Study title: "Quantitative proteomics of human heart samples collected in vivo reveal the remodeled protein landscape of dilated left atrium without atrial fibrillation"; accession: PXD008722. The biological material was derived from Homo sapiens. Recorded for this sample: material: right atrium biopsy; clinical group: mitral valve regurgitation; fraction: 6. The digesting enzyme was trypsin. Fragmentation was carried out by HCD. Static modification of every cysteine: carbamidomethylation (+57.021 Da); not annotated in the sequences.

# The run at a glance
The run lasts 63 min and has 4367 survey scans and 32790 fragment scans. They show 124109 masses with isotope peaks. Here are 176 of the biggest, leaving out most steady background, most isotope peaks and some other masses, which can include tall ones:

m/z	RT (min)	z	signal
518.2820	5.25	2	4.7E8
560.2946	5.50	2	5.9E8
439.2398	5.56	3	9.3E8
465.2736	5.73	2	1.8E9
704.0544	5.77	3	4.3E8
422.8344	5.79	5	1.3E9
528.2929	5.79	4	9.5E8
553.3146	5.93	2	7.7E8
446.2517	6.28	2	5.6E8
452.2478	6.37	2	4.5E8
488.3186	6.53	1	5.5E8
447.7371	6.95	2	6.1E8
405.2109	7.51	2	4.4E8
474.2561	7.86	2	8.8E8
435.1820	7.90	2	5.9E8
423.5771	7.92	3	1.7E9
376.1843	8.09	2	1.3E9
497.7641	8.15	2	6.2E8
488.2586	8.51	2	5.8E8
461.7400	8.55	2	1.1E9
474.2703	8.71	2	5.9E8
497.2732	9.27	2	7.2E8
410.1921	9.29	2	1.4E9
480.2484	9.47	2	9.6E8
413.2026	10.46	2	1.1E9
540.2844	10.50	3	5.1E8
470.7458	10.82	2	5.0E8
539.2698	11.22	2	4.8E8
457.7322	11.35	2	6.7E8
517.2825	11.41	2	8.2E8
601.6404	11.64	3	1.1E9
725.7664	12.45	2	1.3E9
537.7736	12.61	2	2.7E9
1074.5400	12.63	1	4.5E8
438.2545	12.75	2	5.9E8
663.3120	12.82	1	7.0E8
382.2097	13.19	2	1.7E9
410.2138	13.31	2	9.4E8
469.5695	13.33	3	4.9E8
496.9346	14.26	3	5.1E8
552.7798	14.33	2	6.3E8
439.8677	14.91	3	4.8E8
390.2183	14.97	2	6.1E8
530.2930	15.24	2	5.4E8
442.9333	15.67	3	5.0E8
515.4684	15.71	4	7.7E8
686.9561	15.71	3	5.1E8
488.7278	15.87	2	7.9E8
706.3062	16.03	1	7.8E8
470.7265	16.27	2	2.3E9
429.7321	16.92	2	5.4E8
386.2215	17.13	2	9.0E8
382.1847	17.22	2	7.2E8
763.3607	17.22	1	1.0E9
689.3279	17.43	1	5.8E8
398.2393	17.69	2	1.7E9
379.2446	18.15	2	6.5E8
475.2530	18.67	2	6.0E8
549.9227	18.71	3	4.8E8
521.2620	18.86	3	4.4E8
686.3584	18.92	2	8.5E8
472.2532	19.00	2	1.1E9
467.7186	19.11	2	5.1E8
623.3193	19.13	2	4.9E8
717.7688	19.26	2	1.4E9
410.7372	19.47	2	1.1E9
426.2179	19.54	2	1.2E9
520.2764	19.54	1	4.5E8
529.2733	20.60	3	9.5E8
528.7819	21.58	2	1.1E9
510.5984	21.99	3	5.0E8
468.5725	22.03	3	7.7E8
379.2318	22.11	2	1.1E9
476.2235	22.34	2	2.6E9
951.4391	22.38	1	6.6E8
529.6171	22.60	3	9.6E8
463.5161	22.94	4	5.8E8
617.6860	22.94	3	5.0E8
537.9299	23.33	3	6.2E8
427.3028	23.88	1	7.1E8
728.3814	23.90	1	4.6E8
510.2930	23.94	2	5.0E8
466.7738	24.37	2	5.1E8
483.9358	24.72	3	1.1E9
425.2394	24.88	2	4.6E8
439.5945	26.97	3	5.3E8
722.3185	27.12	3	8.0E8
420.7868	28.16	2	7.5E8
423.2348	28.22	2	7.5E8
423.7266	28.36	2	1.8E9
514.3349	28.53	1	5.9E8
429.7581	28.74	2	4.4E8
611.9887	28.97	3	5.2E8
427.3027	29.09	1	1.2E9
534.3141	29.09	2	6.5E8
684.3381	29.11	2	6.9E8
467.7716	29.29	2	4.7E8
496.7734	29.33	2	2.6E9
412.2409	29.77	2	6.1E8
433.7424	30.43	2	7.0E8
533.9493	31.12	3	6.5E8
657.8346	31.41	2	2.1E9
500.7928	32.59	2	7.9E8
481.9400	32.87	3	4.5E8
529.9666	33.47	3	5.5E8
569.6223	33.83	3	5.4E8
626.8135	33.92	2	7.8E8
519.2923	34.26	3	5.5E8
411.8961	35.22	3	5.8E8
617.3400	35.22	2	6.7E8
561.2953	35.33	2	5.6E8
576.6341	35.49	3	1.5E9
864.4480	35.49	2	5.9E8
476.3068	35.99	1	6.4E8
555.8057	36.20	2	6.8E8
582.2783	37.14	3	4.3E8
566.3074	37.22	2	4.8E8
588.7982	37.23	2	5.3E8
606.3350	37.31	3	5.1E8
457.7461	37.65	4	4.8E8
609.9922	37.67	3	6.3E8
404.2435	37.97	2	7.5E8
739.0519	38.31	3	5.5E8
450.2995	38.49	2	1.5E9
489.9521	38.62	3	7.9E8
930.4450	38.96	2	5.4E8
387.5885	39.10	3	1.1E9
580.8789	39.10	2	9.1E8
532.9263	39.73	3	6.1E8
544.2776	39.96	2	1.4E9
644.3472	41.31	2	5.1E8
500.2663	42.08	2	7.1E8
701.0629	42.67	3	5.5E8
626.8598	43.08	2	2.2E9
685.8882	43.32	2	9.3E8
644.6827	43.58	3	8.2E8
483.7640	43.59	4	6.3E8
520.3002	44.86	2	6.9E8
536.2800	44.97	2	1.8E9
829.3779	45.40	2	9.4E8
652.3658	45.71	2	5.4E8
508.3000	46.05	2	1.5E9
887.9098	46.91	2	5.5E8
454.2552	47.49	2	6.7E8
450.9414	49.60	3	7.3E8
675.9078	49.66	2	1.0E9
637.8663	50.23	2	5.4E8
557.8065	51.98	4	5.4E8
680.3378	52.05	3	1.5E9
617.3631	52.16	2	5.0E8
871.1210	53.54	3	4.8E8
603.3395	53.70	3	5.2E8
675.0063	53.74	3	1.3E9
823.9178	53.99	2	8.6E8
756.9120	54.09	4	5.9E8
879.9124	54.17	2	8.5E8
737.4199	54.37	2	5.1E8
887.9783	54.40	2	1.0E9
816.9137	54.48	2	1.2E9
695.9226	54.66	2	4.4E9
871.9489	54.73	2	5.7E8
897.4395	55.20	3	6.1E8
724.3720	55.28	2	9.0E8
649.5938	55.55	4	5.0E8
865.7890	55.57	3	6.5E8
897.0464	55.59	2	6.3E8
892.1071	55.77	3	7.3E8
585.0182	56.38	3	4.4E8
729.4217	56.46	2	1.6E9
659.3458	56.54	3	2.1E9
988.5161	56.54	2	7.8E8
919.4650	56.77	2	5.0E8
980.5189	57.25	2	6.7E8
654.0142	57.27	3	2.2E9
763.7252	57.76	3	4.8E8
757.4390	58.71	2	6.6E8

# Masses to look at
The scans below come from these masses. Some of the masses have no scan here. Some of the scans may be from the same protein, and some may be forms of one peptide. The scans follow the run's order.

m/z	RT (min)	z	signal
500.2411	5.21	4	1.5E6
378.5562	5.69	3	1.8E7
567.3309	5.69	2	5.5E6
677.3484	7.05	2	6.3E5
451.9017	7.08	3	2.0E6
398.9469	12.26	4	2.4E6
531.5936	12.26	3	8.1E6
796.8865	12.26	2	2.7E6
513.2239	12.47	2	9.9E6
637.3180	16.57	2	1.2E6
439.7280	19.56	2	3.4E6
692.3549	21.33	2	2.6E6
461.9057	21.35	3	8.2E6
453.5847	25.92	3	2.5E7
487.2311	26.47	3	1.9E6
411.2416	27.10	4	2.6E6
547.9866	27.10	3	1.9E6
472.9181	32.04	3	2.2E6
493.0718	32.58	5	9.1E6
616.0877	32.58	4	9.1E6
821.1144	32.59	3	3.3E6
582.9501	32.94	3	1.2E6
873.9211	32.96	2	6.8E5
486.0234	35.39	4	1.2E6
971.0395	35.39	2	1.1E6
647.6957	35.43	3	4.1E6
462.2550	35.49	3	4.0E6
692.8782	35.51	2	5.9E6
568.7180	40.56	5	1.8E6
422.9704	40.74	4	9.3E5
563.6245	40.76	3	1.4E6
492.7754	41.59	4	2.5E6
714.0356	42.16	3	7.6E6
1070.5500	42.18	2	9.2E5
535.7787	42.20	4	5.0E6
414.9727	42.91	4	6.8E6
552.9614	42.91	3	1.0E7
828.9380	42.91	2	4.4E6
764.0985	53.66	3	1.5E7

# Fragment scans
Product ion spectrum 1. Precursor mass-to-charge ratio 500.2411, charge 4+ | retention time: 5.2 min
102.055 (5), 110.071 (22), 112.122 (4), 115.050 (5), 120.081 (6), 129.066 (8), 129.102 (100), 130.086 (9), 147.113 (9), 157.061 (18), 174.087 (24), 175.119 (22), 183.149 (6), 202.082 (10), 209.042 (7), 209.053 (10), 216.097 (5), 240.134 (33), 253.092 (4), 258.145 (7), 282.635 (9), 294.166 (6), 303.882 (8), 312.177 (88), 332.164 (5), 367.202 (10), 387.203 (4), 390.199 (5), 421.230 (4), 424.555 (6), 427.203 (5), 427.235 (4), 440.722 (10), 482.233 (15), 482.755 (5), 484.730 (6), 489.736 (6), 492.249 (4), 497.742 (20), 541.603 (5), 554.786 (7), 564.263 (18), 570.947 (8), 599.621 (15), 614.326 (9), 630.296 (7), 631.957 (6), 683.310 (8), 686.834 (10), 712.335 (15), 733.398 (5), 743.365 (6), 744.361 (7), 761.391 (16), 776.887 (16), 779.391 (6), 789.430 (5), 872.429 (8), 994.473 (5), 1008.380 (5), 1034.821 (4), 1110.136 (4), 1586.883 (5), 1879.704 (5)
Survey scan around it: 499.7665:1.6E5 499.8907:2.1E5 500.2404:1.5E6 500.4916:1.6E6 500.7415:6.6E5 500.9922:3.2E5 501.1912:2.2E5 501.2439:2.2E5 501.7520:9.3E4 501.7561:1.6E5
Peak assignments:
- 110.071: imm(H)
- 174.087: a2
- 175.119: y1
- 202.082: b2
- 216.097: internal NT
- 253.092: internal HD
- 282.635: y4++
- 294.166: y2-H2O
- 312.177: y2
- 332.164: y8+++
- 390.199: y6++
- 427.203: y3
- 440.722: y7++
- 497.742: y8++
- 541.603: y14+++
- 564.263: y4
- 599.621: y16+++
- 712.335: y12++
- 779.391: y6
- 994.473: y8
Sequences that fit: {"NSSSAKDNSINTSKHDHR": "99%"}

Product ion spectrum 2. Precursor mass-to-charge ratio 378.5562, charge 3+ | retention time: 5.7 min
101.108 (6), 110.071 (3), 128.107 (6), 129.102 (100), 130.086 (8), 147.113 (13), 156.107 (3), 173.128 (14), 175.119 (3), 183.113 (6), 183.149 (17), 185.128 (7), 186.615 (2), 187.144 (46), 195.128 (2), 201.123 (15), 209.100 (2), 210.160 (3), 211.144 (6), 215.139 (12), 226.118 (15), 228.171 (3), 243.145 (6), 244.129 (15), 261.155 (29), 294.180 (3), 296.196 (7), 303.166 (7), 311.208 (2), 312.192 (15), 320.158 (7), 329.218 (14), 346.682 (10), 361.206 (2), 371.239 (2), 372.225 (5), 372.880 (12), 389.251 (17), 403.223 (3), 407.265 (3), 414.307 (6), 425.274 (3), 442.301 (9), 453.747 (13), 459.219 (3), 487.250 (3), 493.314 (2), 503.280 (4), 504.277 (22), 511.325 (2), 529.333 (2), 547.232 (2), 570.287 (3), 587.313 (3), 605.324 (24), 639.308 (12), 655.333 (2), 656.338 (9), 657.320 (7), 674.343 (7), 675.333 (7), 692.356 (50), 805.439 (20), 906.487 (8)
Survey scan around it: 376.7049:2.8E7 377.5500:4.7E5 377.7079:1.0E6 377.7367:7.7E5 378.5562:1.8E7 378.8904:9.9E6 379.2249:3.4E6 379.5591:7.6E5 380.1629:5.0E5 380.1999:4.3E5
Peak assignments:
- 101.108: a1
- 129.102: y1-H2O
- 130.086: y1-NH3
- 147.113: y1
- 156.107: b3-H2O++
- 173.128: internal VT-CO
- 183.113: internal VT-H2O
- 186.615: y3-NH3++
- 187.144: internal TL-CO
- 195.128: y3++
- 201.123: internal VT
- 210.160: b2-H2O
- 211.144: b2-NH3
- 215.139: internal TL
- 228.171: b2
- 243.145: y2-H2O
- 244.129: y2-NH3
- 261.155: y2
- 303.166: y5++
- 311.208: b3-H2O
- 312.192: b3-NH3
- 329.218: b3
- 346.682: y6++
- 371.239: y3-H2O
- 372.225: y3-NH3
- 372.880: parent-NH3+++
- 389.251: y3
- 403.223: y7++
- 414.307: a4
- 425.274: b4-NH3
- 442.301: b4
- 453.747: y8++
- 459.219: internal TDKN
- 487.250: y4-NH3
- 503.280: y9++
- 504.277: y4
- 511.325: b5-H2O
- 529.333: b5
- 587.313: y5-H2O
- 605.324: y5
- 674.343: y6-H2O
- 675.333: y6-NH3
- 692.356: y6
- 805.439: y7
- 906.487: y8
Sequences that fit: {"KVTLSTDKNK": "99%"}

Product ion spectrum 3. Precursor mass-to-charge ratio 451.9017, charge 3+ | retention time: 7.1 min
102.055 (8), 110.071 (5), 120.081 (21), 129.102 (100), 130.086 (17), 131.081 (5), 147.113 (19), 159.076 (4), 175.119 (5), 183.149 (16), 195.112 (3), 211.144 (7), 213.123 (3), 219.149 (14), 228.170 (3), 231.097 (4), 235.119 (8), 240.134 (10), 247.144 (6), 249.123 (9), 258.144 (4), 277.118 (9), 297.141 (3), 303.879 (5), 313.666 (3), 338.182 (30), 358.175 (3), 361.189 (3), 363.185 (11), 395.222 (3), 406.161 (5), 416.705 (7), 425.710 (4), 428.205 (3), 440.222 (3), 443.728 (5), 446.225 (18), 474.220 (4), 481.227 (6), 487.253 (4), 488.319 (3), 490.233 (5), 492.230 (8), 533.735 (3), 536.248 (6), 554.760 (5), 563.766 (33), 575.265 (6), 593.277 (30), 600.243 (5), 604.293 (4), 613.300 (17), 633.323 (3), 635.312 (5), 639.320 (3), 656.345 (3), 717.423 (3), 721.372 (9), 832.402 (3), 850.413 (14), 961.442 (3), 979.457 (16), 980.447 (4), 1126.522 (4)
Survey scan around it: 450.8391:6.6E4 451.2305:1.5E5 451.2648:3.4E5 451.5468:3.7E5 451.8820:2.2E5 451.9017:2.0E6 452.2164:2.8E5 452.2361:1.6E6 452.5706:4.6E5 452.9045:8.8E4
Peak assignments:
- 102.055: imm(E)
- 120.081: imm(F)
- 129.102: y1-H2O
- 130.086: y1-NH3
- 147.113: y1
- 211.144: b2-NH3
- 219.149: internal VF-CO
- 228.170: b2
- 231.097: internal TE
- 247.144: internal VF
- 249.123: internal FE-CO
- 258.144: y2-H2O
- 277.118: internal FE
- 297.141: y5++
- 361.189: y6++
- 363.185: y3
- 406.161: internal FEE
- 416.705: y7-H2O++
- 425.710: y7++
- 446.225: parent-NH3+++
- 474.220: y4-H2O
- 481.227: y8-H2O++
- 487.253: b4-NH3
- 490.233: y8++
- 492.230: y4
- 554.760: y9-H2O++
- 563.766: y9++
- 575.265: y5-H2O
- 593.277: y5
- 604.293: b10++
- 613.300: y10++
- 633.323: b5
- 721.372: y6
- 832.402: y7-H2O
- 850.413: y7
- 961.442: y8-H2O
- 979.457: y8
- 1126.522: y9
Sequences that fit: {"KVFEEKTESEK": "99%"}

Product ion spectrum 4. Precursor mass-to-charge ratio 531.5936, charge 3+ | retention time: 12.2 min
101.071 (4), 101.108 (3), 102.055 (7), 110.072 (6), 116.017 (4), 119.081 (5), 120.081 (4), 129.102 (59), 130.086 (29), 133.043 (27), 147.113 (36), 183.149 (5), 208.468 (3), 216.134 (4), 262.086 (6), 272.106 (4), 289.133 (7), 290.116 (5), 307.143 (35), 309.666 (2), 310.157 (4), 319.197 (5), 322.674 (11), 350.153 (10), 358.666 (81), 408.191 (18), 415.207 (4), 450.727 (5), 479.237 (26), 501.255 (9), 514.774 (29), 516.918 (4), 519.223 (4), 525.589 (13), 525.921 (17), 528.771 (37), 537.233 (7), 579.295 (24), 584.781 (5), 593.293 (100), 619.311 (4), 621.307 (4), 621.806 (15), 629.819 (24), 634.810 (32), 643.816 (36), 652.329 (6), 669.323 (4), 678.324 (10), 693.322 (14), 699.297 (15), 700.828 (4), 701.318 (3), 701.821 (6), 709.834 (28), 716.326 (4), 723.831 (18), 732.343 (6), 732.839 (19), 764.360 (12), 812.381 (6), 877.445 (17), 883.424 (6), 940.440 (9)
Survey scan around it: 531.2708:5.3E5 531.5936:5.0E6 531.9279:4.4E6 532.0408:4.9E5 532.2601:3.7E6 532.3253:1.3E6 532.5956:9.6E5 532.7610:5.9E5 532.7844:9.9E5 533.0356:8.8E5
Peak assignments:
- 101.071: imm(Q)
- 101.108: imm(K)
- 102.055: imm(E)
- 129.102: y1-H2O
- 130.086: y1-NH3
- 133.043: imm(C(cam))
- 147.113: y1
- 262.086: internal TC
- 289.133: y2-H2O
- 290.116: y2-NH3
- 307.143: y2
- 350.153: b5-NH3++
- 358.666: b5++
- 408.191: y3
- 415.207: b6++
- 450.727: b7++
- 479.237: b8++
- 519.223: y4-H2O
- 525.589: parent-H2O+++
- 525.921: parent-NH3+++
- 528.771: b9++
- 537.233: y4
- 584.781: b10-NH3++
- 593.293: b10++
- 634.810: b11-H2O++
- 643.816: b11++
- 693.322: y6
- 699.297: b5-NH3
- 709.834: y12-H2O++
- 716.326: b5
- 723.831: b12++
- 764.360: y7
- 812.381: b6-NH3
- 877.445: y8
- 883.424: b7-NH3
- 940.440: b8-NH3
Sequences that fit: {"RRQCDLAGVETCK": "99%"}

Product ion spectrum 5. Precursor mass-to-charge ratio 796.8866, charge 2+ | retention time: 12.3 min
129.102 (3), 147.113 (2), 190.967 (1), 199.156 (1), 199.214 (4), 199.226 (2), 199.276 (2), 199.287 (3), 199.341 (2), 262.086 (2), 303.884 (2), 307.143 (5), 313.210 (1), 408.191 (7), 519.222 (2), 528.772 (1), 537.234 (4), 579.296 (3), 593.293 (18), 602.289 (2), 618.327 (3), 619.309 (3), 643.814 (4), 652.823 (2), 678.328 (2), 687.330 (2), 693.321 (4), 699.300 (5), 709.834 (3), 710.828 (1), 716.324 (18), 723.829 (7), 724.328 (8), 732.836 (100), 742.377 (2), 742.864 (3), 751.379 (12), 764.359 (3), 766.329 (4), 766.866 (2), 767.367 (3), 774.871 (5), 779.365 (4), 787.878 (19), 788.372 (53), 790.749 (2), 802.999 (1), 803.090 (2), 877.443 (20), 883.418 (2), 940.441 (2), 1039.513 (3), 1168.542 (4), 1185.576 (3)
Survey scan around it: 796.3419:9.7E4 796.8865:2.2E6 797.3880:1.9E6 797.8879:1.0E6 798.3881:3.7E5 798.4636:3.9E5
The same neutral mass as scan 4, at another charge and at about the same time. Shared peaks include scan 4's b12++, y1, y2, y3, y4, y6, y7 and y8.
Peak assignments:
- 129.102: y1-H2O
- 147.113: y1
- 262.086: internal TC
- 307.143: y2
- 313.210: b2
- 408.191: y3
- 519.222: y4-H2O
- 528.772: b9++
- 537.234: y4
- 593.293: b10++
- 643.814: b11++
- 693.321: y6
- 699.300: b5-NH3
- 709.834: y12-H2O++
- 716.324: b5
- 723.829: b12++
- 724.328: b12++ M+1
- 764.359: y7
- 787.878: parent-H2O++
- 788.372: parent-NH3++
- 877.443: y8
- 883.418: b7-NH3
- 940.441: b8-NH3
- 1039.513: b9-NH3
- 1168.542: b10-NH3
- 1185.576: b10
Sequences that fit: {"RRQCDLAGVETCK": "99%"}

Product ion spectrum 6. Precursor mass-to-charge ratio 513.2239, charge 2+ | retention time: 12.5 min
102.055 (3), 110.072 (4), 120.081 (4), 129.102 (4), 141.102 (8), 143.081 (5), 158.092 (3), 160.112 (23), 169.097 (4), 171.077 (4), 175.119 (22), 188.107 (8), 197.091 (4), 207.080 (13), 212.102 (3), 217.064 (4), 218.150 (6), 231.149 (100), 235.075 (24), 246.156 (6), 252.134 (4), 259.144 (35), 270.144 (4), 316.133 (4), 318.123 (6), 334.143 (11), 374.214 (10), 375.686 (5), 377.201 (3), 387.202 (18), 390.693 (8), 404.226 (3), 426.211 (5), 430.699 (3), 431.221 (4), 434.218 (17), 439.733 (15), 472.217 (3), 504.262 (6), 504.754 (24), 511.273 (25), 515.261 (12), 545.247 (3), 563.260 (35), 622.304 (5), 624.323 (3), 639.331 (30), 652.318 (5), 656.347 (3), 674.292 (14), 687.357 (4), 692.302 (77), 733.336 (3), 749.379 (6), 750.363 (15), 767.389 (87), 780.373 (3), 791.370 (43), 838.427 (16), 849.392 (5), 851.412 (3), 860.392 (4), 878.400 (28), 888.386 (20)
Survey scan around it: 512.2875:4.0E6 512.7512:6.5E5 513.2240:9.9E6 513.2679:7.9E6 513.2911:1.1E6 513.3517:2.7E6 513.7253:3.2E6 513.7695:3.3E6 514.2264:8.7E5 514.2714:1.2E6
Peak assignments:
- 102.055: imm(E)
- 158.092: y1-NH3
- 171.077: b2-CH4SO
- 175.119: y1
- 207.080: a2
- 217.064: b2-H2O
- 235.075: b2
- 270.144: b3-CH4SO
- 316.133: b3-H2O
- 318.123: y2-NH3
- 334.143: b3
- 430.699: y7-H2O++
- 434.218: y3
- 545.247: y4-H2O
- 563.260: y4
- 674.292: y5-H2O
- 692.302: y5
- 791.370: y6
- 860.392: y7-H2O
- 878.400: y7
Sequences that fit: {"M(+15.99)SVEEVCR": "99%"}

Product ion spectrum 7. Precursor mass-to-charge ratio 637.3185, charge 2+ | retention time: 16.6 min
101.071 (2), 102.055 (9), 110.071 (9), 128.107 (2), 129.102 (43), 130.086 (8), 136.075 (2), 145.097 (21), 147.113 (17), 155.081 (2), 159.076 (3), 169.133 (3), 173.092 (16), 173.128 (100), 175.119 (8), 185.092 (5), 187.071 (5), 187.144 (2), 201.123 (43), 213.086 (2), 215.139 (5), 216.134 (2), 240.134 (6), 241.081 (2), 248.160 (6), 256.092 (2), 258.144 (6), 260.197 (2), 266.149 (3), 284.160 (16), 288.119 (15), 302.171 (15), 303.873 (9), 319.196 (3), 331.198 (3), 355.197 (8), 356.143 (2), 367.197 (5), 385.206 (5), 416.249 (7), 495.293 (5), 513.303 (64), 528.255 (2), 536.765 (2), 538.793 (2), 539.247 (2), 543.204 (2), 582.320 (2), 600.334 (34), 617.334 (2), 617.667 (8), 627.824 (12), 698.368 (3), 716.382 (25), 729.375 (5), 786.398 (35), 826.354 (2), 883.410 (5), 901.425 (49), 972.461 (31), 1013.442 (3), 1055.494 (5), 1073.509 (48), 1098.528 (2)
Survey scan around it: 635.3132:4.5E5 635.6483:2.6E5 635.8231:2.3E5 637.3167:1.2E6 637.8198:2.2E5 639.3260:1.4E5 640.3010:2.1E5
Peak assignments:
- 102.055: imm(E)
- 129.102: y1-H2O
- 130.086: y1-NH3
- 145.097: internal TA-CO
- 147.113: y1
- 155.081: internal TA-H2O
- 159.076: internal AD-CO
- 173.092: internal TA
- 173.128: a2
- 185.092: internal SP
- 187.071: internal AD
- 187.144: internal IT-CO
- 201.123: b2
- 215.139: internal IT
- 248.160: y2
- 266.149: internal PPA
- 284.160: b3-H2O
- 288.119: internal TAD
- 302.171: b3
- 319.196: y3
- 355.197: b4-H2O
- 367.197: internal PPAT
- 416.249: y4
- 495.293: y5-H2O
- 513.303: y5
- 528.255: y11-H2O++
- 582.320: y6-H2O
- 600.334: y6
- 729.375: y7
- 786.398: y8
- 883.410: y9-H2O
- 901.425: y9
- 972.461: y10
- 1055.494: y11-H2O
- 1073.509: y11
Sequences that fit: {"SITADGESPPATK": "99%"}

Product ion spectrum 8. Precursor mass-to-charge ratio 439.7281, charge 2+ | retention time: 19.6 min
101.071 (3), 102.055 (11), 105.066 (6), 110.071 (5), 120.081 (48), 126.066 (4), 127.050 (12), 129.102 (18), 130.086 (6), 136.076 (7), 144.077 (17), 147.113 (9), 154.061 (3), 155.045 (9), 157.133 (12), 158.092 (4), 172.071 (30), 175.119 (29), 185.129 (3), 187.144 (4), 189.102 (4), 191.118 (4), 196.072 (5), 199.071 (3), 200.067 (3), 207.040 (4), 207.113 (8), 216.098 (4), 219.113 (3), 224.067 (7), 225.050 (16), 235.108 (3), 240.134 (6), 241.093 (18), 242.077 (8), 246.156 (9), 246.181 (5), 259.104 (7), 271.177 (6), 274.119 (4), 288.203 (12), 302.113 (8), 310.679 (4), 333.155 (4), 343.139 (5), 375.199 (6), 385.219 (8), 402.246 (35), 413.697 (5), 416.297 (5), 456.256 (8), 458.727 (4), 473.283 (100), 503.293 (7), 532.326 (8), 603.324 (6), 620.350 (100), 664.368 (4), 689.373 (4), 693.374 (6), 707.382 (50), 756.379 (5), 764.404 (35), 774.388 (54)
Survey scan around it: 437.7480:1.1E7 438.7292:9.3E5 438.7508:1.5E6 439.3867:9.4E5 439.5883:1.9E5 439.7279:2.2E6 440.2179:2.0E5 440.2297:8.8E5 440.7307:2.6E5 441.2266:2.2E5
Peak assignments:
- 120.081: imm(F)
- 144.077: a2
- 154.061: b2-H2O
- 155.045: b2-NH3
- 158.092: y1-NH3
- 172.071: b2
- 175.119: y1
- 191.118: internal FA-CO
- 207.113: internal SF-CO
- 219.113: internal FA
- 235.108: internal SF
- 241.093: b3-H2O
- 242.077: b3-NH3
- 259.104: b3
- 271.177: y2-NH3
- 288.203: y2
- 310.679: y5++
- 333.155: internal FAN
- 385.219: y3-NH3
- 402.246: y3
- 456.256: y4-NH3
- 473.283: y4
- 603.324: y5-NH3
- 620.350: y5
- 689.373: y6-H2O
- 707.382: y6
- 764.404: y7
Sequences that fit: {"NGSFANLR": "99%"}

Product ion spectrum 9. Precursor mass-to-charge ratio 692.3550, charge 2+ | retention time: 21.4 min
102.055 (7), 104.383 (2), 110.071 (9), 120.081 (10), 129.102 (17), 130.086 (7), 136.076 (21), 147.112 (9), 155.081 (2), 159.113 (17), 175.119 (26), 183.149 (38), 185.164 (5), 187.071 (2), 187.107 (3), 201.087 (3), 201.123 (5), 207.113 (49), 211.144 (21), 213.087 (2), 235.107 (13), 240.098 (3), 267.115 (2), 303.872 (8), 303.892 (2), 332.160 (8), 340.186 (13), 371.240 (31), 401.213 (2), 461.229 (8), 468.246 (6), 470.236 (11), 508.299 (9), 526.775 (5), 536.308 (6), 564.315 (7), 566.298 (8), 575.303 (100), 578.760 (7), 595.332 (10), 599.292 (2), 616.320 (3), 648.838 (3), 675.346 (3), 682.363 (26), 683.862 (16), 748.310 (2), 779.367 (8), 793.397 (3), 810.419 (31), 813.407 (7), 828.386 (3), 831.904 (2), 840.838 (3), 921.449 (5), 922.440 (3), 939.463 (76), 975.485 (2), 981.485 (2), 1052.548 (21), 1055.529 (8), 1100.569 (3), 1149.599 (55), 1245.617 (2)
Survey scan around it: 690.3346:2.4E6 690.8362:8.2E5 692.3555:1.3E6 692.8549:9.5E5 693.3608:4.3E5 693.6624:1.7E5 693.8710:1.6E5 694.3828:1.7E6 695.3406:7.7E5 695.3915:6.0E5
Peak assignments:
- 102.055: imm(E)
- 110.071: imm(H)
- 120.081: imm(F)
- 175.119: y1
- 183.149: internal PI-CO
- 207.113: a2
- 211.144: internal PI
- 235.107: b2
- 332.160: b3
- 340.186: internal PIE
- 371.240: y3
- 461.229: y8-H2O++
- 468.246: internal PIEQ
- 470.236: y8++
- 508.299: y4
- 526.775: y9++
- 566.298: y10-H2O++
- 575.303: y10++
- 595.332: y5
- 648.838: y11++
- 682.363: y6
- 793.397: y7-NH3
- 810.419: y7
- 921.449: y8-H2O
- 922.440: y8-NH3
- 939.463: y8
- 1052.548: y9
- 1149.599: y10
Sequences that fit: {"SFPIEQSSHPVR": "99%"}

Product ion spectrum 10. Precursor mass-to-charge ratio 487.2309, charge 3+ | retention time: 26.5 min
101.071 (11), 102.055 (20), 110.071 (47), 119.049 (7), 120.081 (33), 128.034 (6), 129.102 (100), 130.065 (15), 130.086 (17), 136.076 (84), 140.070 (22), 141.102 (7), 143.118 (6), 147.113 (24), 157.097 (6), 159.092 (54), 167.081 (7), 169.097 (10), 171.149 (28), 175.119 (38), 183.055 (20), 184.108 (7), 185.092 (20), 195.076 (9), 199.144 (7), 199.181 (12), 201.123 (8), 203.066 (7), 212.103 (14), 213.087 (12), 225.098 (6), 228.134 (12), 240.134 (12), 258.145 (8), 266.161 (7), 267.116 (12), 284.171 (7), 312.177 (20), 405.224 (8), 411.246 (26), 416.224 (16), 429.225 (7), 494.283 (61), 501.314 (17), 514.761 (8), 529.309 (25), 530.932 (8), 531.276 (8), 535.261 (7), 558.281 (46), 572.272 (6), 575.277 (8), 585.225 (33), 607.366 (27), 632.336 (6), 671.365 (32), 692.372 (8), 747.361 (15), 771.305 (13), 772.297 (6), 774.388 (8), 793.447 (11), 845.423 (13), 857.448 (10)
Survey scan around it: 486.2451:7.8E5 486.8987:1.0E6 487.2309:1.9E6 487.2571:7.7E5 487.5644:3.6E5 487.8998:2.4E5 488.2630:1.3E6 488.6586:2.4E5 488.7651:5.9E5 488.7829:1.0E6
Peak assignments:
- 101.071: a1
- 110.071: imm(H)
- 159.092: imm(W)
- 175.119: y1
- 212.103: b2-H2O
- 213.087: b2-NH3
- 312.177: y2
- 411.246: y3
- 429.225: y6++
- 494.283: y4-CH4SO
- 514.761: y8++
- 558.281: y4
- 572.272: y9++
- 585.225: b6-H2O
- 607.366: y5-CH4SO
- 671.365: y5
- 771.305: b7-H2O
- 772.297: b7-NH3
- 793.447: y6-CH4SO
- 857.448: y6
Sequences that fit: {"QTSDGNWLM(+15.99)VHR": "99%"}

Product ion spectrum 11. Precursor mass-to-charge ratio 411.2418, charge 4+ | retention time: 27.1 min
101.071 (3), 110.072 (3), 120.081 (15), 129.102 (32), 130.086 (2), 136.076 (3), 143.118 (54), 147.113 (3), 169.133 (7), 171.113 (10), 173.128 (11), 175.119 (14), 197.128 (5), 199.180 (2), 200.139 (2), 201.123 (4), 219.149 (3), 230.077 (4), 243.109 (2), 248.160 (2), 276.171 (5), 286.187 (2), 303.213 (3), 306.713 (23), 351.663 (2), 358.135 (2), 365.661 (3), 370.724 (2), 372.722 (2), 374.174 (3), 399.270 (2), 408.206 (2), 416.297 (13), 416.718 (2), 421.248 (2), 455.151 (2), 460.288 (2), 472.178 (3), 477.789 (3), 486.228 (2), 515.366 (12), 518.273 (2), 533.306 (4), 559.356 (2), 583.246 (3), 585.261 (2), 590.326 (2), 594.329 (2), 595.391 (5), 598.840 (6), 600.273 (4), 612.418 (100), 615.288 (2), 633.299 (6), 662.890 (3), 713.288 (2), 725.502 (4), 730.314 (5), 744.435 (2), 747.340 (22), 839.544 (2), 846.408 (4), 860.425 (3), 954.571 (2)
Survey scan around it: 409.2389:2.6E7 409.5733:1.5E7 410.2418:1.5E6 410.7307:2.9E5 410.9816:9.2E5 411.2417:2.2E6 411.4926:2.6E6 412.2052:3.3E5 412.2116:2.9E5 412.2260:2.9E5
Peak assignments:
- 101.071: imm(Q)
- 120.081: imm(F)
- 143.118: a2
- 169.133: internal PV-CO
- 171.113: b2
- 175.119: y1
- 197.128: internal PV
- 200.139: y3-NH3++
- 230.077: internal DN
- 243.109: internal GGQ
- 276.171: internal FK
- 286.187: y2-NH3
- 303.213: y2
- 306.713: y5++
- 358.135: internal QDN
- 399.270: y3-NH3
- 416.297: y3
- 477.789: y8++
- 515.366: y4
- 533.306: y9-NH3++
- 590.326: y11-NH3++
- 595.391: y5-NH3
- 598.840: y11++
- 612.418: y5
- 662.890: y12++
- 725.502: y6
- 839.544: y7
- 954.571: y8
Sequences that fit: {"AVFKGGQDNIPVLKR": "99%"}

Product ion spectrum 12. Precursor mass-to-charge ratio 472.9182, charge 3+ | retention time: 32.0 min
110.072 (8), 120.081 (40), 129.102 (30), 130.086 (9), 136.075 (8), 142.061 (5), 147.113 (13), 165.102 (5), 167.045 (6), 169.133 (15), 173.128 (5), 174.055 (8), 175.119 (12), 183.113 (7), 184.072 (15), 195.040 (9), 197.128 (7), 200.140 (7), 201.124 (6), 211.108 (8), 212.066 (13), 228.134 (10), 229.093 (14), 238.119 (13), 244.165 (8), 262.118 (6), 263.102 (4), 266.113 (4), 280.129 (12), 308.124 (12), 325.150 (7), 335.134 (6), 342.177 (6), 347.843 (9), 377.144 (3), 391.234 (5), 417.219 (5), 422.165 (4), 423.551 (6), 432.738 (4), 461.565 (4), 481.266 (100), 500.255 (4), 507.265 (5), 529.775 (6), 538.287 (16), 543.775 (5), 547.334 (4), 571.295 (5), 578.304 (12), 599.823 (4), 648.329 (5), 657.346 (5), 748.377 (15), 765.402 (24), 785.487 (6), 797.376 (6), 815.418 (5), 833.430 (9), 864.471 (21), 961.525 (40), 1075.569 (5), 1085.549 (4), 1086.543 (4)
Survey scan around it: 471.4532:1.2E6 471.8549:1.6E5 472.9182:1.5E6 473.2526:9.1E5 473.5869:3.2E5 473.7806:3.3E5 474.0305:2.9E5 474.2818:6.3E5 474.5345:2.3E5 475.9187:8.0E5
Peak assignments:
- 120.081: imm(F)
- 129.102: y1-H2O
- 130.086: y1-NH3
- 147.113: y1
- 169.133: internal PV-CO
- 197.128: internal PV
- 200.140: internal NL-CO
- 212.066: b2-NH3
- 228.134: internal NL
- 229.093: b2
- 325.150: b3-NH3
- 342.177: b3
- 391.234: y3
- 432.738: y6++
- 481.266: y7++
- 529.775: y8-NH3++
- 538.287: y8++
- 547.334: y4
- 571.295: internal PVW(+31.99)R
- 748.377: y5-NH3
- 765.402: y5
- 815.418: internal PVW(+31.99)RPF
- 864.471: y6
- 961.525: y7
- 1075.569: y8
Sequences that fit: {"NNLNPVW(+31.99)RPFK": "90%"}

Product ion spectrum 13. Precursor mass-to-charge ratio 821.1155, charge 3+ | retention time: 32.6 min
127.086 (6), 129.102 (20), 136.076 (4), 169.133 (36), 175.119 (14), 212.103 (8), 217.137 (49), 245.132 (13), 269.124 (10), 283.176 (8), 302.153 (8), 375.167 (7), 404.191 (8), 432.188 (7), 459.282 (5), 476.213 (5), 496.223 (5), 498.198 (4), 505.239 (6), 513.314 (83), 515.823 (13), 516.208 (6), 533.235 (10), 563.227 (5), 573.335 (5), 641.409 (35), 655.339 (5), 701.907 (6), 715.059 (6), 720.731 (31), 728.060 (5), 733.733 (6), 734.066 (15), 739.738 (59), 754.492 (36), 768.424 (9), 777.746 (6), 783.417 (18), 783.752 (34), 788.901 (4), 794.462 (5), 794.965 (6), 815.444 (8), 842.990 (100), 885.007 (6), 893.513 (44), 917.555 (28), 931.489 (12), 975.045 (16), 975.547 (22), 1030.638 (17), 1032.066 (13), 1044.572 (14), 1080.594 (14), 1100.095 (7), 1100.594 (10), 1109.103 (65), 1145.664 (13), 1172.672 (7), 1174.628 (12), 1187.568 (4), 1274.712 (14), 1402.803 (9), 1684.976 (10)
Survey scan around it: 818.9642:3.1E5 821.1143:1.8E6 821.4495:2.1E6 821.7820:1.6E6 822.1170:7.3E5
Peak assignments:
- 136.076: imm(Y)
- 175.119: y1
- 212.103: internal PN
- 217.137: a2
- 245.132: b2
- 269.124: internal GPN
- 283.176: internal PGK
- 302.153: b3
- 375.167: internal PNY
- 432.188: internal GPNY
- 459.282: y7++
- 476.213: internal PNYT
- 496.223: b5-NH3
- 513.314: y4
- 515.823: y8++
- 573.335: y9++
- 641.409: y5
- 655.339: internal PGKKED
- 701.907: y11++
- 720.731: y18+++
- 739.738: y19+++
- 754.492: y6
- 783.417: y20+++
- 783.752: y20+++ M+1
- 794.462: y13++
- 794.965: y13++ M+1
- 815.444: parent-NH3+++
- 842.990: y14++
- 885.007: y15-NH3++
- 893.513: y15++
- 917.555: y7
- 975.045: y16++
- 975.547: y16++ M+1
- 1030.638: y8
- 1032.066: y17++
- 1080.594: y18++
- 1100.095: y19-H2O++
- 1100.594: y19-NH3++
- 1109.103: y19++
- 1145.664: y9
- 1174.628: y20++
- 1274.712: y10
- 1402.803: y11
- 1684.976: y14
Sequences that fit: {"IMGPNYTPGKKEDLYLKPIQR": "99%"}

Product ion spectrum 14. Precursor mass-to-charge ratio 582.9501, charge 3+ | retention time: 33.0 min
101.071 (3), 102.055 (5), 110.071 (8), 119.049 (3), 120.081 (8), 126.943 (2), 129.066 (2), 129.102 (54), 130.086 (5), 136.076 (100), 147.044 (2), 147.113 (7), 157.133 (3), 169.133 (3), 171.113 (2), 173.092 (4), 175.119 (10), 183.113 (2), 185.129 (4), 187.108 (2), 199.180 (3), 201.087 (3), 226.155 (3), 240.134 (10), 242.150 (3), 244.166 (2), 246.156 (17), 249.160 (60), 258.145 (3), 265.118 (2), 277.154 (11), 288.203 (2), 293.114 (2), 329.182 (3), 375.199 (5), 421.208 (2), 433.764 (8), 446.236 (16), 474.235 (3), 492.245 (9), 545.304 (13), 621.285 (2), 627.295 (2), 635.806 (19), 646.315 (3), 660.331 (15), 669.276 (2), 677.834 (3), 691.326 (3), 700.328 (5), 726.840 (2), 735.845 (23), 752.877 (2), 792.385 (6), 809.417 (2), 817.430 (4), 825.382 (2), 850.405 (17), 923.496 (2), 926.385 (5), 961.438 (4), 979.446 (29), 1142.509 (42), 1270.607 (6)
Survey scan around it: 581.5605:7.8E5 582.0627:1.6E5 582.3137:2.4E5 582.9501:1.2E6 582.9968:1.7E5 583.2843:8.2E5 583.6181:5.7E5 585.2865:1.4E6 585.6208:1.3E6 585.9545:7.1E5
Peak assignments:
- 102.055: imm(E)
- 136.076: imm(Y)
- 157.133: internal LA-CO
- 171.113: internal VA
- 173.092: internal AE-CO
- 175.119: y1
- 185.129: internal LA
- 201.087: internal AE
- 240.134: internal EK-H2O
- 246.156: y2
- 249.160: a2
- 258.145: internal EK
- 265.118: internal YE-CO
- 277.154: b2
- 293.114: internal YE
- 329.182: internal AEK
- 375.199: y3
- 421.208: internal EKY
- 446.236: y4
- 492.245: internal AEKY
- 545.304: y5
- 627.295: y10-NH3++
- 635.806: y10++
- 660.331: y6
- 691.326: y11-H2O++
- 700.328: y11++
- 726.840: y12-H2O++
- 735.845: y12++
- 792.385: y13++
- 850.405: y7
- 961.438: y8-H2O
- 979.446: y8
- 1142.509: y9
- 1270.607: y10
Sequences that fit: {"YLAEKYEW(+3.99)DVAEAR": "90%"}

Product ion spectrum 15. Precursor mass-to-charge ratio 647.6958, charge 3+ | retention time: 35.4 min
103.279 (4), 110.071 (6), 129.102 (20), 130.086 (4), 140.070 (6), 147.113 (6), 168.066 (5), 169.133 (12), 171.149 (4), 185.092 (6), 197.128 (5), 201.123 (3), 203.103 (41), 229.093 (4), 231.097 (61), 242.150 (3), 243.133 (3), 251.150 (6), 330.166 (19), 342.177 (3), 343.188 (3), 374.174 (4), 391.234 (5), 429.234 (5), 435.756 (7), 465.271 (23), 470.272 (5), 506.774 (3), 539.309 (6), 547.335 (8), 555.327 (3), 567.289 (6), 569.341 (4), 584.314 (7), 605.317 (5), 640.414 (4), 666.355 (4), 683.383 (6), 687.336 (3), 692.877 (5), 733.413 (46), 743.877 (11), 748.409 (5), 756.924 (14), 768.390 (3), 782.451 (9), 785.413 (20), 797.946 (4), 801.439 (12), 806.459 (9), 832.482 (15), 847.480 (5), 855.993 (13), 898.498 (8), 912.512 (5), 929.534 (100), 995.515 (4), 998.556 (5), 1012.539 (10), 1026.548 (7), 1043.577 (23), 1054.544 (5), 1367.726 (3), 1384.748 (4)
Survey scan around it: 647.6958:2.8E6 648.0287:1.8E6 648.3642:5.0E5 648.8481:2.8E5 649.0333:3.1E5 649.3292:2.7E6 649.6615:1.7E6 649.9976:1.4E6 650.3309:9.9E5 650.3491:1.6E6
Relative to scan 12, this peptide measures about 524.33 Da heavier. The peaks in common include scan 12's y1, y3 and y4.
Peak assignments:
- 129.102: y1-H2O
- 130.086: y1-NH3
- 147.113: y1
- 169.133: internal PV-CO
- 197.128: internal PV
- 203.103: a2
- 229.093: internal NN
- 231.097: b2
- 330.166: b3
- 342.177: internal NNL
- 343.188: internal WR
- 391.234: y3
- 429.234: b4
- 465.271: y7++
- 470.272: internal KNNL
- 506.774: b9++
- 539.309: internal PVWR
- 547.335: y4
- 692.877: y11++
- 733.413: y5
- 748.409: y12-NH3++
- 756.924: y12++
- 768.390: b7-NH3
- 785.413: b7
- 797.946: y13-NH3++
- 806.459: y13++
- 832.482: y6
- 847.480: y14-NH3++
- 855.993: y14++
- 898.498: b8
- 912.512: y7-NH3
- 929.534: y7
- 995.515: b9-NH3
- 1012.539: b9
- 1026.548: y8-NH3
- 1043.577: y8
- 1367.726: y11-NH3
- 1384.748: y11
Sequences that fit: {"TEVVKNNLNPVWRPFK": "99%"}

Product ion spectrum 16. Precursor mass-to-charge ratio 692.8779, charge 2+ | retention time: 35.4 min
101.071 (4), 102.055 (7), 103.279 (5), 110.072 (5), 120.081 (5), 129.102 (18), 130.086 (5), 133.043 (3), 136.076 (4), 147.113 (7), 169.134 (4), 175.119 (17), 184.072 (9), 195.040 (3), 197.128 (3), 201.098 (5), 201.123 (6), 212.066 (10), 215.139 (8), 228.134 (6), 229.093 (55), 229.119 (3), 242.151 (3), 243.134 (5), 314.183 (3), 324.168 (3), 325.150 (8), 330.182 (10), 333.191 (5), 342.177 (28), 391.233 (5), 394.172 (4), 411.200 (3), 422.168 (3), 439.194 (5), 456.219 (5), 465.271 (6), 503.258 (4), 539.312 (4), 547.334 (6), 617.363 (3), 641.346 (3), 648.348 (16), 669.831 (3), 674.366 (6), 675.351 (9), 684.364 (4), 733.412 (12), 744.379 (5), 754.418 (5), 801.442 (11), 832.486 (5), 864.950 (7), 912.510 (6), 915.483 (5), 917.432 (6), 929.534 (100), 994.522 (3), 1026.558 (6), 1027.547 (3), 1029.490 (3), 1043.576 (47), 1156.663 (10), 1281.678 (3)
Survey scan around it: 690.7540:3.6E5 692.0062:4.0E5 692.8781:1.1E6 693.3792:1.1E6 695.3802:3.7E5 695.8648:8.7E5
Compared with scan 12, the neutral mass is about 31.99 Da lighter. The peaks in common include that scan's b2, b3, y1, y3 and y4. Shifted by that mass, divided by the ion's charge: that scan's y5 to 733.412, y6 to 832.486, y7 to 929.534, y7++ to 465.271, y8 to 1043.576.
Peak assignments:
- 120.081: imm(F)
- 129.102: y1-H2O
- 130.086: y1-NH3
- 147.113: y1
- 169.134: internal PV-CO
- 197.128: internal PV
- 201.098: a2
- 212.066: b2-NH3
- 228.134: internal NL
- 229.093: b2
- 314.183: a3
- 324.168: b3-H2O
- 325.150: b3-NH3
- 342.177: b3
- 391.233: y3
- 439.194: b4-NH3
- 456.219: b4
- 465.271: y7++
- 539.312: internal PVWR
- 547.334: y4
- 684.364: parent-NH3++
- 733.412: y5
- 832.486: y6
- 912.510: y7-NH3
- 929.534: y7
- 994.522: b8
- 1026.558: y8-NH3
- 1043.576: y8
- 1156.663: y9
Sequences that fit: {"NNLNPVWRPFK": "99%"}

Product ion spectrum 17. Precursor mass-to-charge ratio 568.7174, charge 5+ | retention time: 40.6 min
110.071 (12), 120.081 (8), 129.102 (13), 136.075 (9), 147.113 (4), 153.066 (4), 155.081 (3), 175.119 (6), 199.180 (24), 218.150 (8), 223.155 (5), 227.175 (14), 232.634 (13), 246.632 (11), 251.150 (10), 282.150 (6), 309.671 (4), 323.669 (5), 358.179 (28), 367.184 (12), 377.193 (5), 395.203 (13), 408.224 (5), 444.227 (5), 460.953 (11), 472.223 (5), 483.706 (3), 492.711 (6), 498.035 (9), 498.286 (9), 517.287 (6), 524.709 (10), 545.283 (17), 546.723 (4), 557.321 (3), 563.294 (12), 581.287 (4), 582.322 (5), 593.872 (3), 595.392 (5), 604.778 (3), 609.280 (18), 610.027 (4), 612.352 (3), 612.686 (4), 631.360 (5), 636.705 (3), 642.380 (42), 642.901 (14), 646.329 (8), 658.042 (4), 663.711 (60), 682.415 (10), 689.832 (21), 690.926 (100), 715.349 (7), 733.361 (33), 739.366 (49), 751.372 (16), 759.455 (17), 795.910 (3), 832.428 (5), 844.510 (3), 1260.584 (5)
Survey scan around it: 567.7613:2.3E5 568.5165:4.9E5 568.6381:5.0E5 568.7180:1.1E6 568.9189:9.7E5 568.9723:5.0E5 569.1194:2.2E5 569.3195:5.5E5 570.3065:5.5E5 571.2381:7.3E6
Peak assignments:
- 110.071: imm(H)
- 155.081: internal PG
- 175.119: y1
- 199.180: internal IL-CO
- 223.155: a2
- 227.175: internal IL
- 246.632: b5++
- 251.150: b2
- 282.150: b6++
- 323.669: b7-H2O++
- 367.184: b8-H2O++
- 377.193: b4-H2O
- 395.203: b4
- 460.953: y13+++
- 472.223: internal PGM(+15.99)GL
- 545.283: b6-H2O
- 563.294: b6
- 593.872: y11++
- 595.392: y5
- 609.280: internal PGM(+15.99)GLH
- 612.352: y17+++
- 612.686: y17+++ M+1
- 631.360: y18+++
- 646.329: b7-H2O
- 663.711: y19+++
- 682.415: y13-NH3++
- 690.926: y13++
- 733.361: b8-H2O
- 751.372: b8
- 759.455: y14++
- 832.428: b9-H2O
- 844.510: y16++
Sequences that fit: {"HLGSPATSVPGM(+15.99)GLHPPGPPLARPILPR with an M+1 precursor": "70%", "HLGSPATSVP(+15.99)GMGLHPPGPPLARPILPR with an M+1 precursor": "30%"}
The peaks do not settle the modification site.

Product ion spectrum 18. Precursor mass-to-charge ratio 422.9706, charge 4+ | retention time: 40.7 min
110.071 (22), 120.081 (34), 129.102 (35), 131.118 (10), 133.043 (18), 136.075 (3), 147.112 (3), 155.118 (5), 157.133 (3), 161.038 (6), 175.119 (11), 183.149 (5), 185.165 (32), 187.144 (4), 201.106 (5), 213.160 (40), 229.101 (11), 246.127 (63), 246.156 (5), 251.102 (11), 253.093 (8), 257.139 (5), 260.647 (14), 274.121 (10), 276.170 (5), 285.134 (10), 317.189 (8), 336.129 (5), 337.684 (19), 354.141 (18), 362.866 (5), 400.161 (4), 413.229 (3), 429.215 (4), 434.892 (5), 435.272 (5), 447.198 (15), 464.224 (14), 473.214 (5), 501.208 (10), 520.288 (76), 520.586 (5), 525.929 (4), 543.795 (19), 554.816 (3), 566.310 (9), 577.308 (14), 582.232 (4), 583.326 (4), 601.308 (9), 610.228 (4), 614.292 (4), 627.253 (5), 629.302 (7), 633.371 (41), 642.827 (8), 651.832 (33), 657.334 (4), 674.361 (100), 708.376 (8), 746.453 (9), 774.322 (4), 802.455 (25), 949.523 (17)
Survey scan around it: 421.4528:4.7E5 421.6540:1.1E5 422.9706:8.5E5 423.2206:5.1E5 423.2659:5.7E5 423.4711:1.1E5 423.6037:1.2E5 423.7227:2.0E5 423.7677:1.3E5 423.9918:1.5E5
Peak assignments:
- 110.071: imm(H)
- 120.081: imm(F)
- 133.043: imm(C(cam))
- 175.119: y1
- 246.127: a2
- 246.156: y2
- 253.093: internal DH
- 257.139: internal HF-CO
- 274.121: b2
- 276.170: internal FK
- 285.134: internal HF
- 336.129: internal TDH-H2O
- 337.684: y5++
- 354.141: internal TDH
- 362.866: y8+++
- 400.161: internal DHF
- 413.229: internal HFK
- 429.215: internal PLW(+31.99)
- 434.892: y10+++
- 447.198: y3-NH3
- 464.224: y3
- 501.208: internal TDHF
- 525.929: y12+++
- 543.795: y8++
- 577.308: y4
- 601.308: y9++
- 642.827: y10-H2O++
- 651.832: y10++
- 657.334: y5-NH3
- 674.361: y5
- 708.376: y11++
- 802.455: y6
- 949.523: y7
Sequences that fit: {"ICLTDHFKPLW(+31.99)AR": "90%"}

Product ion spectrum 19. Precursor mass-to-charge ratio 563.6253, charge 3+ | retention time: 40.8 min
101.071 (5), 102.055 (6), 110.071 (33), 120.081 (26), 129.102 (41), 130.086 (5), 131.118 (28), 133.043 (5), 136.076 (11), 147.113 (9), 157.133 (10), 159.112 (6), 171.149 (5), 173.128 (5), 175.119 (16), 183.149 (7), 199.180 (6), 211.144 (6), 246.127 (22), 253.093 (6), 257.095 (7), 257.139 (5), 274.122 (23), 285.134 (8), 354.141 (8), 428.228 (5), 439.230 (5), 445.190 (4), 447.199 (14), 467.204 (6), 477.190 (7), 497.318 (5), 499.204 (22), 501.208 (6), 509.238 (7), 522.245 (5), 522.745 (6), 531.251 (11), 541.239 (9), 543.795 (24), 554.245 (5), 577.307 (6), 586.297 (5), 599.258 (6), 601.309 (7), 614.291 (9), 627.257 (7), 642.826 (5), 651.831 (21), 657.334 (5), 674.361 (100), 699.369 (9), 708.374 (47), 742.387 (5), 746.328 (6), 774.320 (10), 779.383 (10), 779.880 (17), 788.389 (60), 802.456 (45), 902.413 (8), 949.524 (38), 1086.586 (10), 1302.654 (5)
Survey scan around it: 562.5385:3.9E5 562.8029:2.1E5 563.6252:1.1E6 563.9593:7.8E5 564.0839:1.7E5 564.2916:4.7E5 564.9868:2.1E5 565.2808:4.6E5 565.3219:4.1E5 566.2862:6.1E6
Same neutral mass as scan 18, at another charge and at about the same time. Shared peaks include that scan's y4, y5, y6, y7, y8++, y9++, y10++ and y11++.
Peak assignments:
- 110.071: imm(H)
- 120.081: imm(F)
- 133.043: imm(C(cam))
- 175.119: y1
- 183.149: internal PL-CO
- 211.144: internal PL
- 246.127: a2
- 253.093: internal DH
- 257.139: internal HF-CO
- 274.122: b2
- 285.134: internal HF
- 354.141: internal TDH
- 447.199: y3-NH3
- 501.208: internal TDHF
- 543.795: y8++
- 577.307: y4
- 601.309: y9++
- 642.826: y10-H2O++
- 651.831: y10++
- 657.334: y5-NH3
- 674.361: y5
- 699.369: y11-H2O++
- 708.374: y11++
- 779.383: y12-H2O++
- 779.880: y12-NH3++
- 788.389: y12++
- 802.456: y6
- 949.524: y7
- 1086.586: y8
- 1302.654: y10
Sequences that fit: {"ICLTDHFKPLW(+31.99)AR": "85%"}

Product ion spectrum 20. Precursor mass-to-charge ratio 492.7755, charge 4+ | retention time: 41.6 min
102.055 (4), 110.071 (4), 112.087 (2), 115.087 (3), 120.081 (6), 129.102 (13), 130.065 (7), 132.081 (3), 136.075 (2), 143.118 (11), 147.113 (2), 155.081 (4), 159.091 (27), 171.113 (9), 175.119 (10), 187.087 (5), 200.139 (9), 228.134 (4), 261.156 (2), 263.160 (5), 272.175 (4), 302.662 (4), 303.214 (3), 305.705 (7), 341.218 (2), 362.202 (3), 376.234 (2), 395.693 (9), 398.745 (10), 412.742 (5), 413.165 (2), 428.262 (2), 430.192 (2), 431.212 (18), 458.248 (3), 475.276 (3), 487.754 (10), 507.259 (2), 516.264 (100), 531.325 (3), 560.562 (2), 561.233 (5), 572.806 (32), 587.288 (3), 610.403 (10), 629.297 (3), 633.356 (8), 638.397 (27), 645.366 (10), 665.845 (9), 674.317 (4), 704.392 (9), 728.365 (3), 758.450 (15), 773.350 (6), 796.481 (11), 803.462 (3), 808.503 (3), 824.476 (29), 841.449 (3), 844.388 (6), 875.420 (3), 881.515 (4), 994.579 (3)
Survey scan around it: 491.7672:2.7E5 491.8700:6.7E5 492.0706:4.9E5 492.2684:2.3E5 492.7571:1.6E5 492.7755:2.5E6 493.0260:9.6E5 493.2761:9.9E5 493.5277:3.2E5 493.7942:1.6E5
Peak assignments:
- 102.055: imm(E)
- 112.087: imm(R-NH3)
- 143.118: a2
- 159.091: imm(W)
- 171.113: b2
- 175.119: y1
- 263.160: b5++
- 302.662: y5++
- 395.693: y7++
- 412.742: b7++
- 428.262: b4
- 431.212: y8++
- 458.248: y4-NH3
- 475.276: y4
- 487.754: y9++
- 507.259: y10-H2O++
- 516.264: y10++
- 572.806: y11++
- 587.288: y5-NH3
- 610.403: a6
- 638.397: b6
- 665.845: y12++
- 773.350: y7-NH3
- 796.481: a7
- 824.476: b7
- 844.388: y8-NH3
- 994.579: b9
Sequences that fit: {"GLRTPLWIGLAGEEGSRR": "99%"}
Likely co-fragmented peptide: QSDVMIVAGTLTNK, 3+, precursor 492.93. Ions: y1 147.113, y2 261.156, y3 362.202, b4 430.192, b5 561.233, y6 633.356, b6 674.317, y7 704.392, y8 803.462

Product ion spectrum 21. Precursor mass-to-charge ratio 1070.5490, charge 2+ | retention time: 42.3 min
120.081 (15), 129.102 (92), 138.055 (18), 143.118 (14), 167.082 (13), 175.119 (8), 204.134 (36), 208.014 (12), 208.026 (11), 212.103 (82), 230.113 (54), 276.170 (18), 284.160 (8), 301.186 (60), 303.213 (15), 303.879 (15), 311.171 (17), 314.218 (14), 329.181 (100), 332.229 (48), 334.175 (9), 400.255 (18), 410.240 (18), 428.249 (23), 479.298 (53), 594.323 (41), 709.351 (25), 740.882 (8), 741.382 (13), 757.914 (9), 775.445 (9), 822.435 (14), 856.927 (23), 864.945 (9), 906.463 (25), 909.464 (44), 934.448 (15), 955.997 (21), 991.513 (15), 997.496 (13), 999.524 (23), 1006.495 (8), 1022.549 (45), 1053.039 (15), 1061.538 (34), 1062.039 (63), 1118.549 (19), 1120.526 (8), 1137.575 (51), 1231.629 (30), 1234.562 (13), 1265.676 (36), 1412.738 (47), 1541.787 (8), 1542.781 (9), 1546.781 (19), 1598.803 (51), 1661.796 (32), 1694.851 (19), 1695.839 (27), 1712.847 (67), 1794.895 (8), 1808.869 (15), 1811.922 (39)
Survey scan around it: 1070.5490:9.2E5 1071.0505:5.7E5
Peak assignments:
- 120.081: imm(F)
- 129.102: y1-H2O
- 204.134: y2
- 212.103: b3-H2O
- 230.113: b3
- 276.170: internal FK
- 301.186: a4
- 311.171: b4-H2O
- 314.218: y3-H2O
- 329.181: b4
- 332.229: y3
- 400.255: a5
- 410.240: b5-H2O
- 428.249: b5
- 479.298: y4
- 594.323: y5
- 709.351: y6
- 822.435: y7
- 856.927: y15++
- 906.463: y16++
- 909.464: y8
- 955.997: y17++
- 991.513: y18++
- 997.496: b19++
- 1022.549: y9
- 1061.538: parent-H2O++
- 1062.039: parent-NH3++
- 1118.549: b11
- 1137.575: y10
- 1231.629: b12
- 1265.676: y11
- 1412.738: y12
- 1541.787: y13
- 1542.781: y13 M+1
- 1546.781: b15
- 1598.803: y14
- 1661.796: b16
- 1694.851: y15-H2O
- 1712.847: y15
- 1794.895: y16-NH3
- 1808.869: b17
- 1811.922: y16
Sequences that fit: {"GTAVVNGEFKDLSLDDFKGK": "99%"}

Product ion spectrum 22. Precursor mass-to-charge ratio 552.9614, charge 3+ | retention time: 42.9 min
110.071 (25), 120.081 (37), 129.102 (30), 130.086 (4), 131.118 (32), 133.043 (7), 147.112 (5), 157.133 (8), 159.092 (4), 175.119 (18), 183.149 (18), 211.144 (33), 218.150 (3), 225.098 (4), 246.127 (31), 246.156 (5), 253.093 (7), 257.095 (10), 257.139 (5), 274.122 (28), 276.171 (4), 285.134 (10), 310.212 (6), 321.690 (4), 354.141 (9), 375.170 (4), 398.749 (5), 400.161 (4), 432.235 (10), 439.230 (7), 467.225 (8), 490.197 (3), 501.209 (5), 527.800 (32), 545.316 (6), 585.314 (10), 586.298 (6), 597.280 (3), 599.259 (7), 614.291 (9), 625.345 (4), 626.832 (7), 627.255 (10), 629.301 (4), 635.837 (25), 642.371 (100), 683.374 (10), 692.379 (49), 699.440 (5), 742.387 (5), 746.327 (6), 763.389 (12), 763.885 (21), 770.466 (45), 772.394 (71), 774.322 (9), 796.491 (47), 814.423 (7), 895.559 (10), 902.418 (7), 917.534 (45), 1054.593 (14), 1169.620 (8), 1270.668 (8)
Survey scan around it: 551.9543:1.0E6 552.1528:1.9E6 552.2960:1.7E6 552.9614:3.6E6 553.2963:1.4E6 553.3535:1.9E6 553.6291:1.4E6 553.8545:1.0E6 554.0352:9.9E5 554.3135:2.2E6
Compared with scan 18, this peptide measures about 31.99 Da lighter. Shared peaks include scan 18's b2, y1 and y2. Moved by the same mass, divided by the ion's charge: scan 18's y3 to 432.235, y4 to 545.316, y5 to 642.371, y5++ to 321.690, y6 to 770.466.
Peak assignments:
- 110.071: imm(H)
- 120.081: imm(F)
- 133.043: imm(C(cam))
- 159.092: imm(W)
- 175.119: y1
- 183.149: internal PL-CO
- 211.144: internal PL
- 225.098: internal DH-CO
- 246.127: a2
- 246.156: y2
- 253.093: internal DH
- 257.139: internal HF-CO
- 274.122: b2
- 276.171: internal FK
- 285.134: internal HF
- 321.690: y5++
- 354.141: internal TDH
- 375.170: internal CLT
- 400.161: internal DHF
- 432.235: y3
- 467.225: internal LTDH
- 490.197: internal CLTD
- 501.209: internal TDHF
- 527.800: y8++
- 545.316: y4
- 585.314: y9++
- 625.345: y5-NH3
- 626.832: y10-H2O++
- 635.837: y10++
- 642.371: y5
- 683.374: y11-H2O++
- 692.379: y11++
- 763.389: y12-H2O++
- 763.885: y12-NH3++
- 770.466: y6
- 772.394: y12++
- 917.534: y7
- 1054.593: y8
- 1169.620: y9
- 1270.668: y10
Sequences that fit: {"ICLTDHFKPLWAR": "99%"}

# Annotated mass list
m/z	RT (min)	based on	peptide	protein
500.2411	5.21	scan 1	NSSSAKDNSINTSKHDHR	VCAN
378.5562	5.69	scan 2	KVTLSTDKNK	IARS1
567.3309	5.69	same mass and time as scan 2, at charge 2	KVTLSTDKNK	IARS1
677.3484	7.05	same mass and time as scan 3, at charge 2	KVFEEKTESEK	MTRES1
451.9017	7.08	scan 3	KVFEEKTESEK	MTRES1
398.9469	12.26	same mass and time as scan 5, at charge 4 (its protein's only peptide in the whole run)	RRQCDLAGVETCK	LCMT1 (rests on one peptide)
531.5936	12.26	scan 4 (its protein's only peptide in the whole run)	RRQCDLAGVETCK	LCMT1 (rests on one peptide)
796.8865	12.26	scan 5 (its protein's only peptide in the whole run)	RRQCDLAGVETCK	LCMT1 (rests on one peptide)
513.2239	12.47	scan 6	M(+15.99)SVEEVCR	ATP1A3
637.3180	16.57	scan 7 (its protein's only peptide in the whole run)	SITADGESPPATK	CACNA1C (rests on one peptide)
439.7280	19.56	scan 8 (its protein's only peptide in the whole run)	NGSFANLR	SMS (rests on one peptide)
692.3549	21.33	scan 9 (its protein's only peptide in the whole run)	SFPIEQSSHPVR	WDR13 (rests on one peptide)
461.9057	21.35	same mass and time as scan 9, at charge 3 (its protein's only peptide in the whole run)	SFPIEQSSHPVR	WDR13 (rests on one peptide)
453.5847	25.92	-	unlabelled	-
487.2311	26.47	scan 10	QTSDGNWLM(+15.99)VHR	CPNE3
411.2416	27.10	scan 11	AVFKGGQDNIPVLKR	ATP1A3
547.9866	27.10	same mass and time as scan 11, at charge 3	AVFKGGQDNIPVLKR	ATP1A3
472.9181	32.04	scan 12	NNLNPVW(+31.99)RPFK	CPNE3
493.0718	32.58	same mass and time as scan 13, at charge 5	IMGPNYTPGKKEDLYLKPIQR	EEF2
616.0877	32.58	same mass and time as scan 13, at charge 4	IMGPNYTPGKKEDLYLKPIQR	EEF2
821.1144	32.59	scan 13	IMGPNYTPGKKEDLYLKPIQR	EEF2
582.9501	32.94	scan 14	YLAEKYEW(+3.99)DVAEAR	EEF2
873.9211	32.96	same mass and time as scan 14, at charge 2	YLAEKYEW(+3.99)DVAEAR	EEF2
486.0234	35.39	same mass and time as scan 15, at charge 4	TEVVKNNLNPVWRPFK	CPNE3
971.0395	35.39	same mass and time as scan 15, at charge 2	TEVVKNNLNPVWRPFK	CPNE3
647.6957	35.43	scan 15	TEVVKNNLNPVWRPFK	CPNE3
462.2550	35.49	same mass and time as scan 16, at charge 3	NNLNPVWRPFK	CPNE3
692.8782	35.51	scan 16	NNLNPVWRPFK	CPNE3
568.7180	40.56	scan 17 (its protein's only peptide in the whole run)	HLGSPATSVPGM(+15.99)GLHPPGPPLARPILPR with an M+1 precursor (site uncertain)	LNPK (rests on one peptide)
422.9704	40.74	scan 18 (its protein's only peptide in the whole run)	ICLTDHFKPLW(+31.99)AR	UFC1 (rests on one peptide)
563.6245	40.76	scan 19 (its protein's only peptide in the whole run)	ICLTDHFKPLW(+31.99)AR	UFC1 (rests on one peptide)
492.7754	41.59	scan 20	GLRTPLWIGLAGEEGSRR	MRC2
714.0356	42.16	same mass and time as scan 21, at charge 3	GTAVVNGEFKDLSLDDFKGK	PRDX3
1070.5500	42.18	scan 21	GTAVVNGEFKDLSLDDFKGK	PRDX3
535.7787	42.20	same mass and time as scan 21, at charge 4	GTAVVNGEFKDLSLDDFKGK	PRDX3
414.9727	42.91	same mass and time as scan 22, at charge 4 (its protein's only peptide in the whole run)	ICLTDHFKPLWAR	UFC1 (rests on one peptide)
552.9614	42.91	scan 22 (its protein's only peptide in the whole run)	ICLTDHFKPLWAR	UFC1 (rests on one peptide)
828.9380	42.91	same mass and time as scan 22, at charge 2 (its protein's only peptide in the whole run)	ICLTDHFKPLWAR	UFC1 (rests on one peptide)
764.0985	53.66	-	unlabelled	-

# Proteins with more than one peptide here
- Scans 6 and 11: 2 peptides of Sodium/potassium-transporting ATPase subunit alpha-3 (ATP1A3, P13637). These scans cover residues 36-43 and 421-435 of its 1013 residues.
- Scans 10, 12, 15 and 16: 3 peptides of Copine-3 (CPNE3, O75131). These scans cover residues 168-195 of its 537 residues.
- Scans 13 and 14: 2 peptides of Elongation factor 2 (EEF2, P13639). These scans cover residues 429-449 and 634-647 of its 858 residues.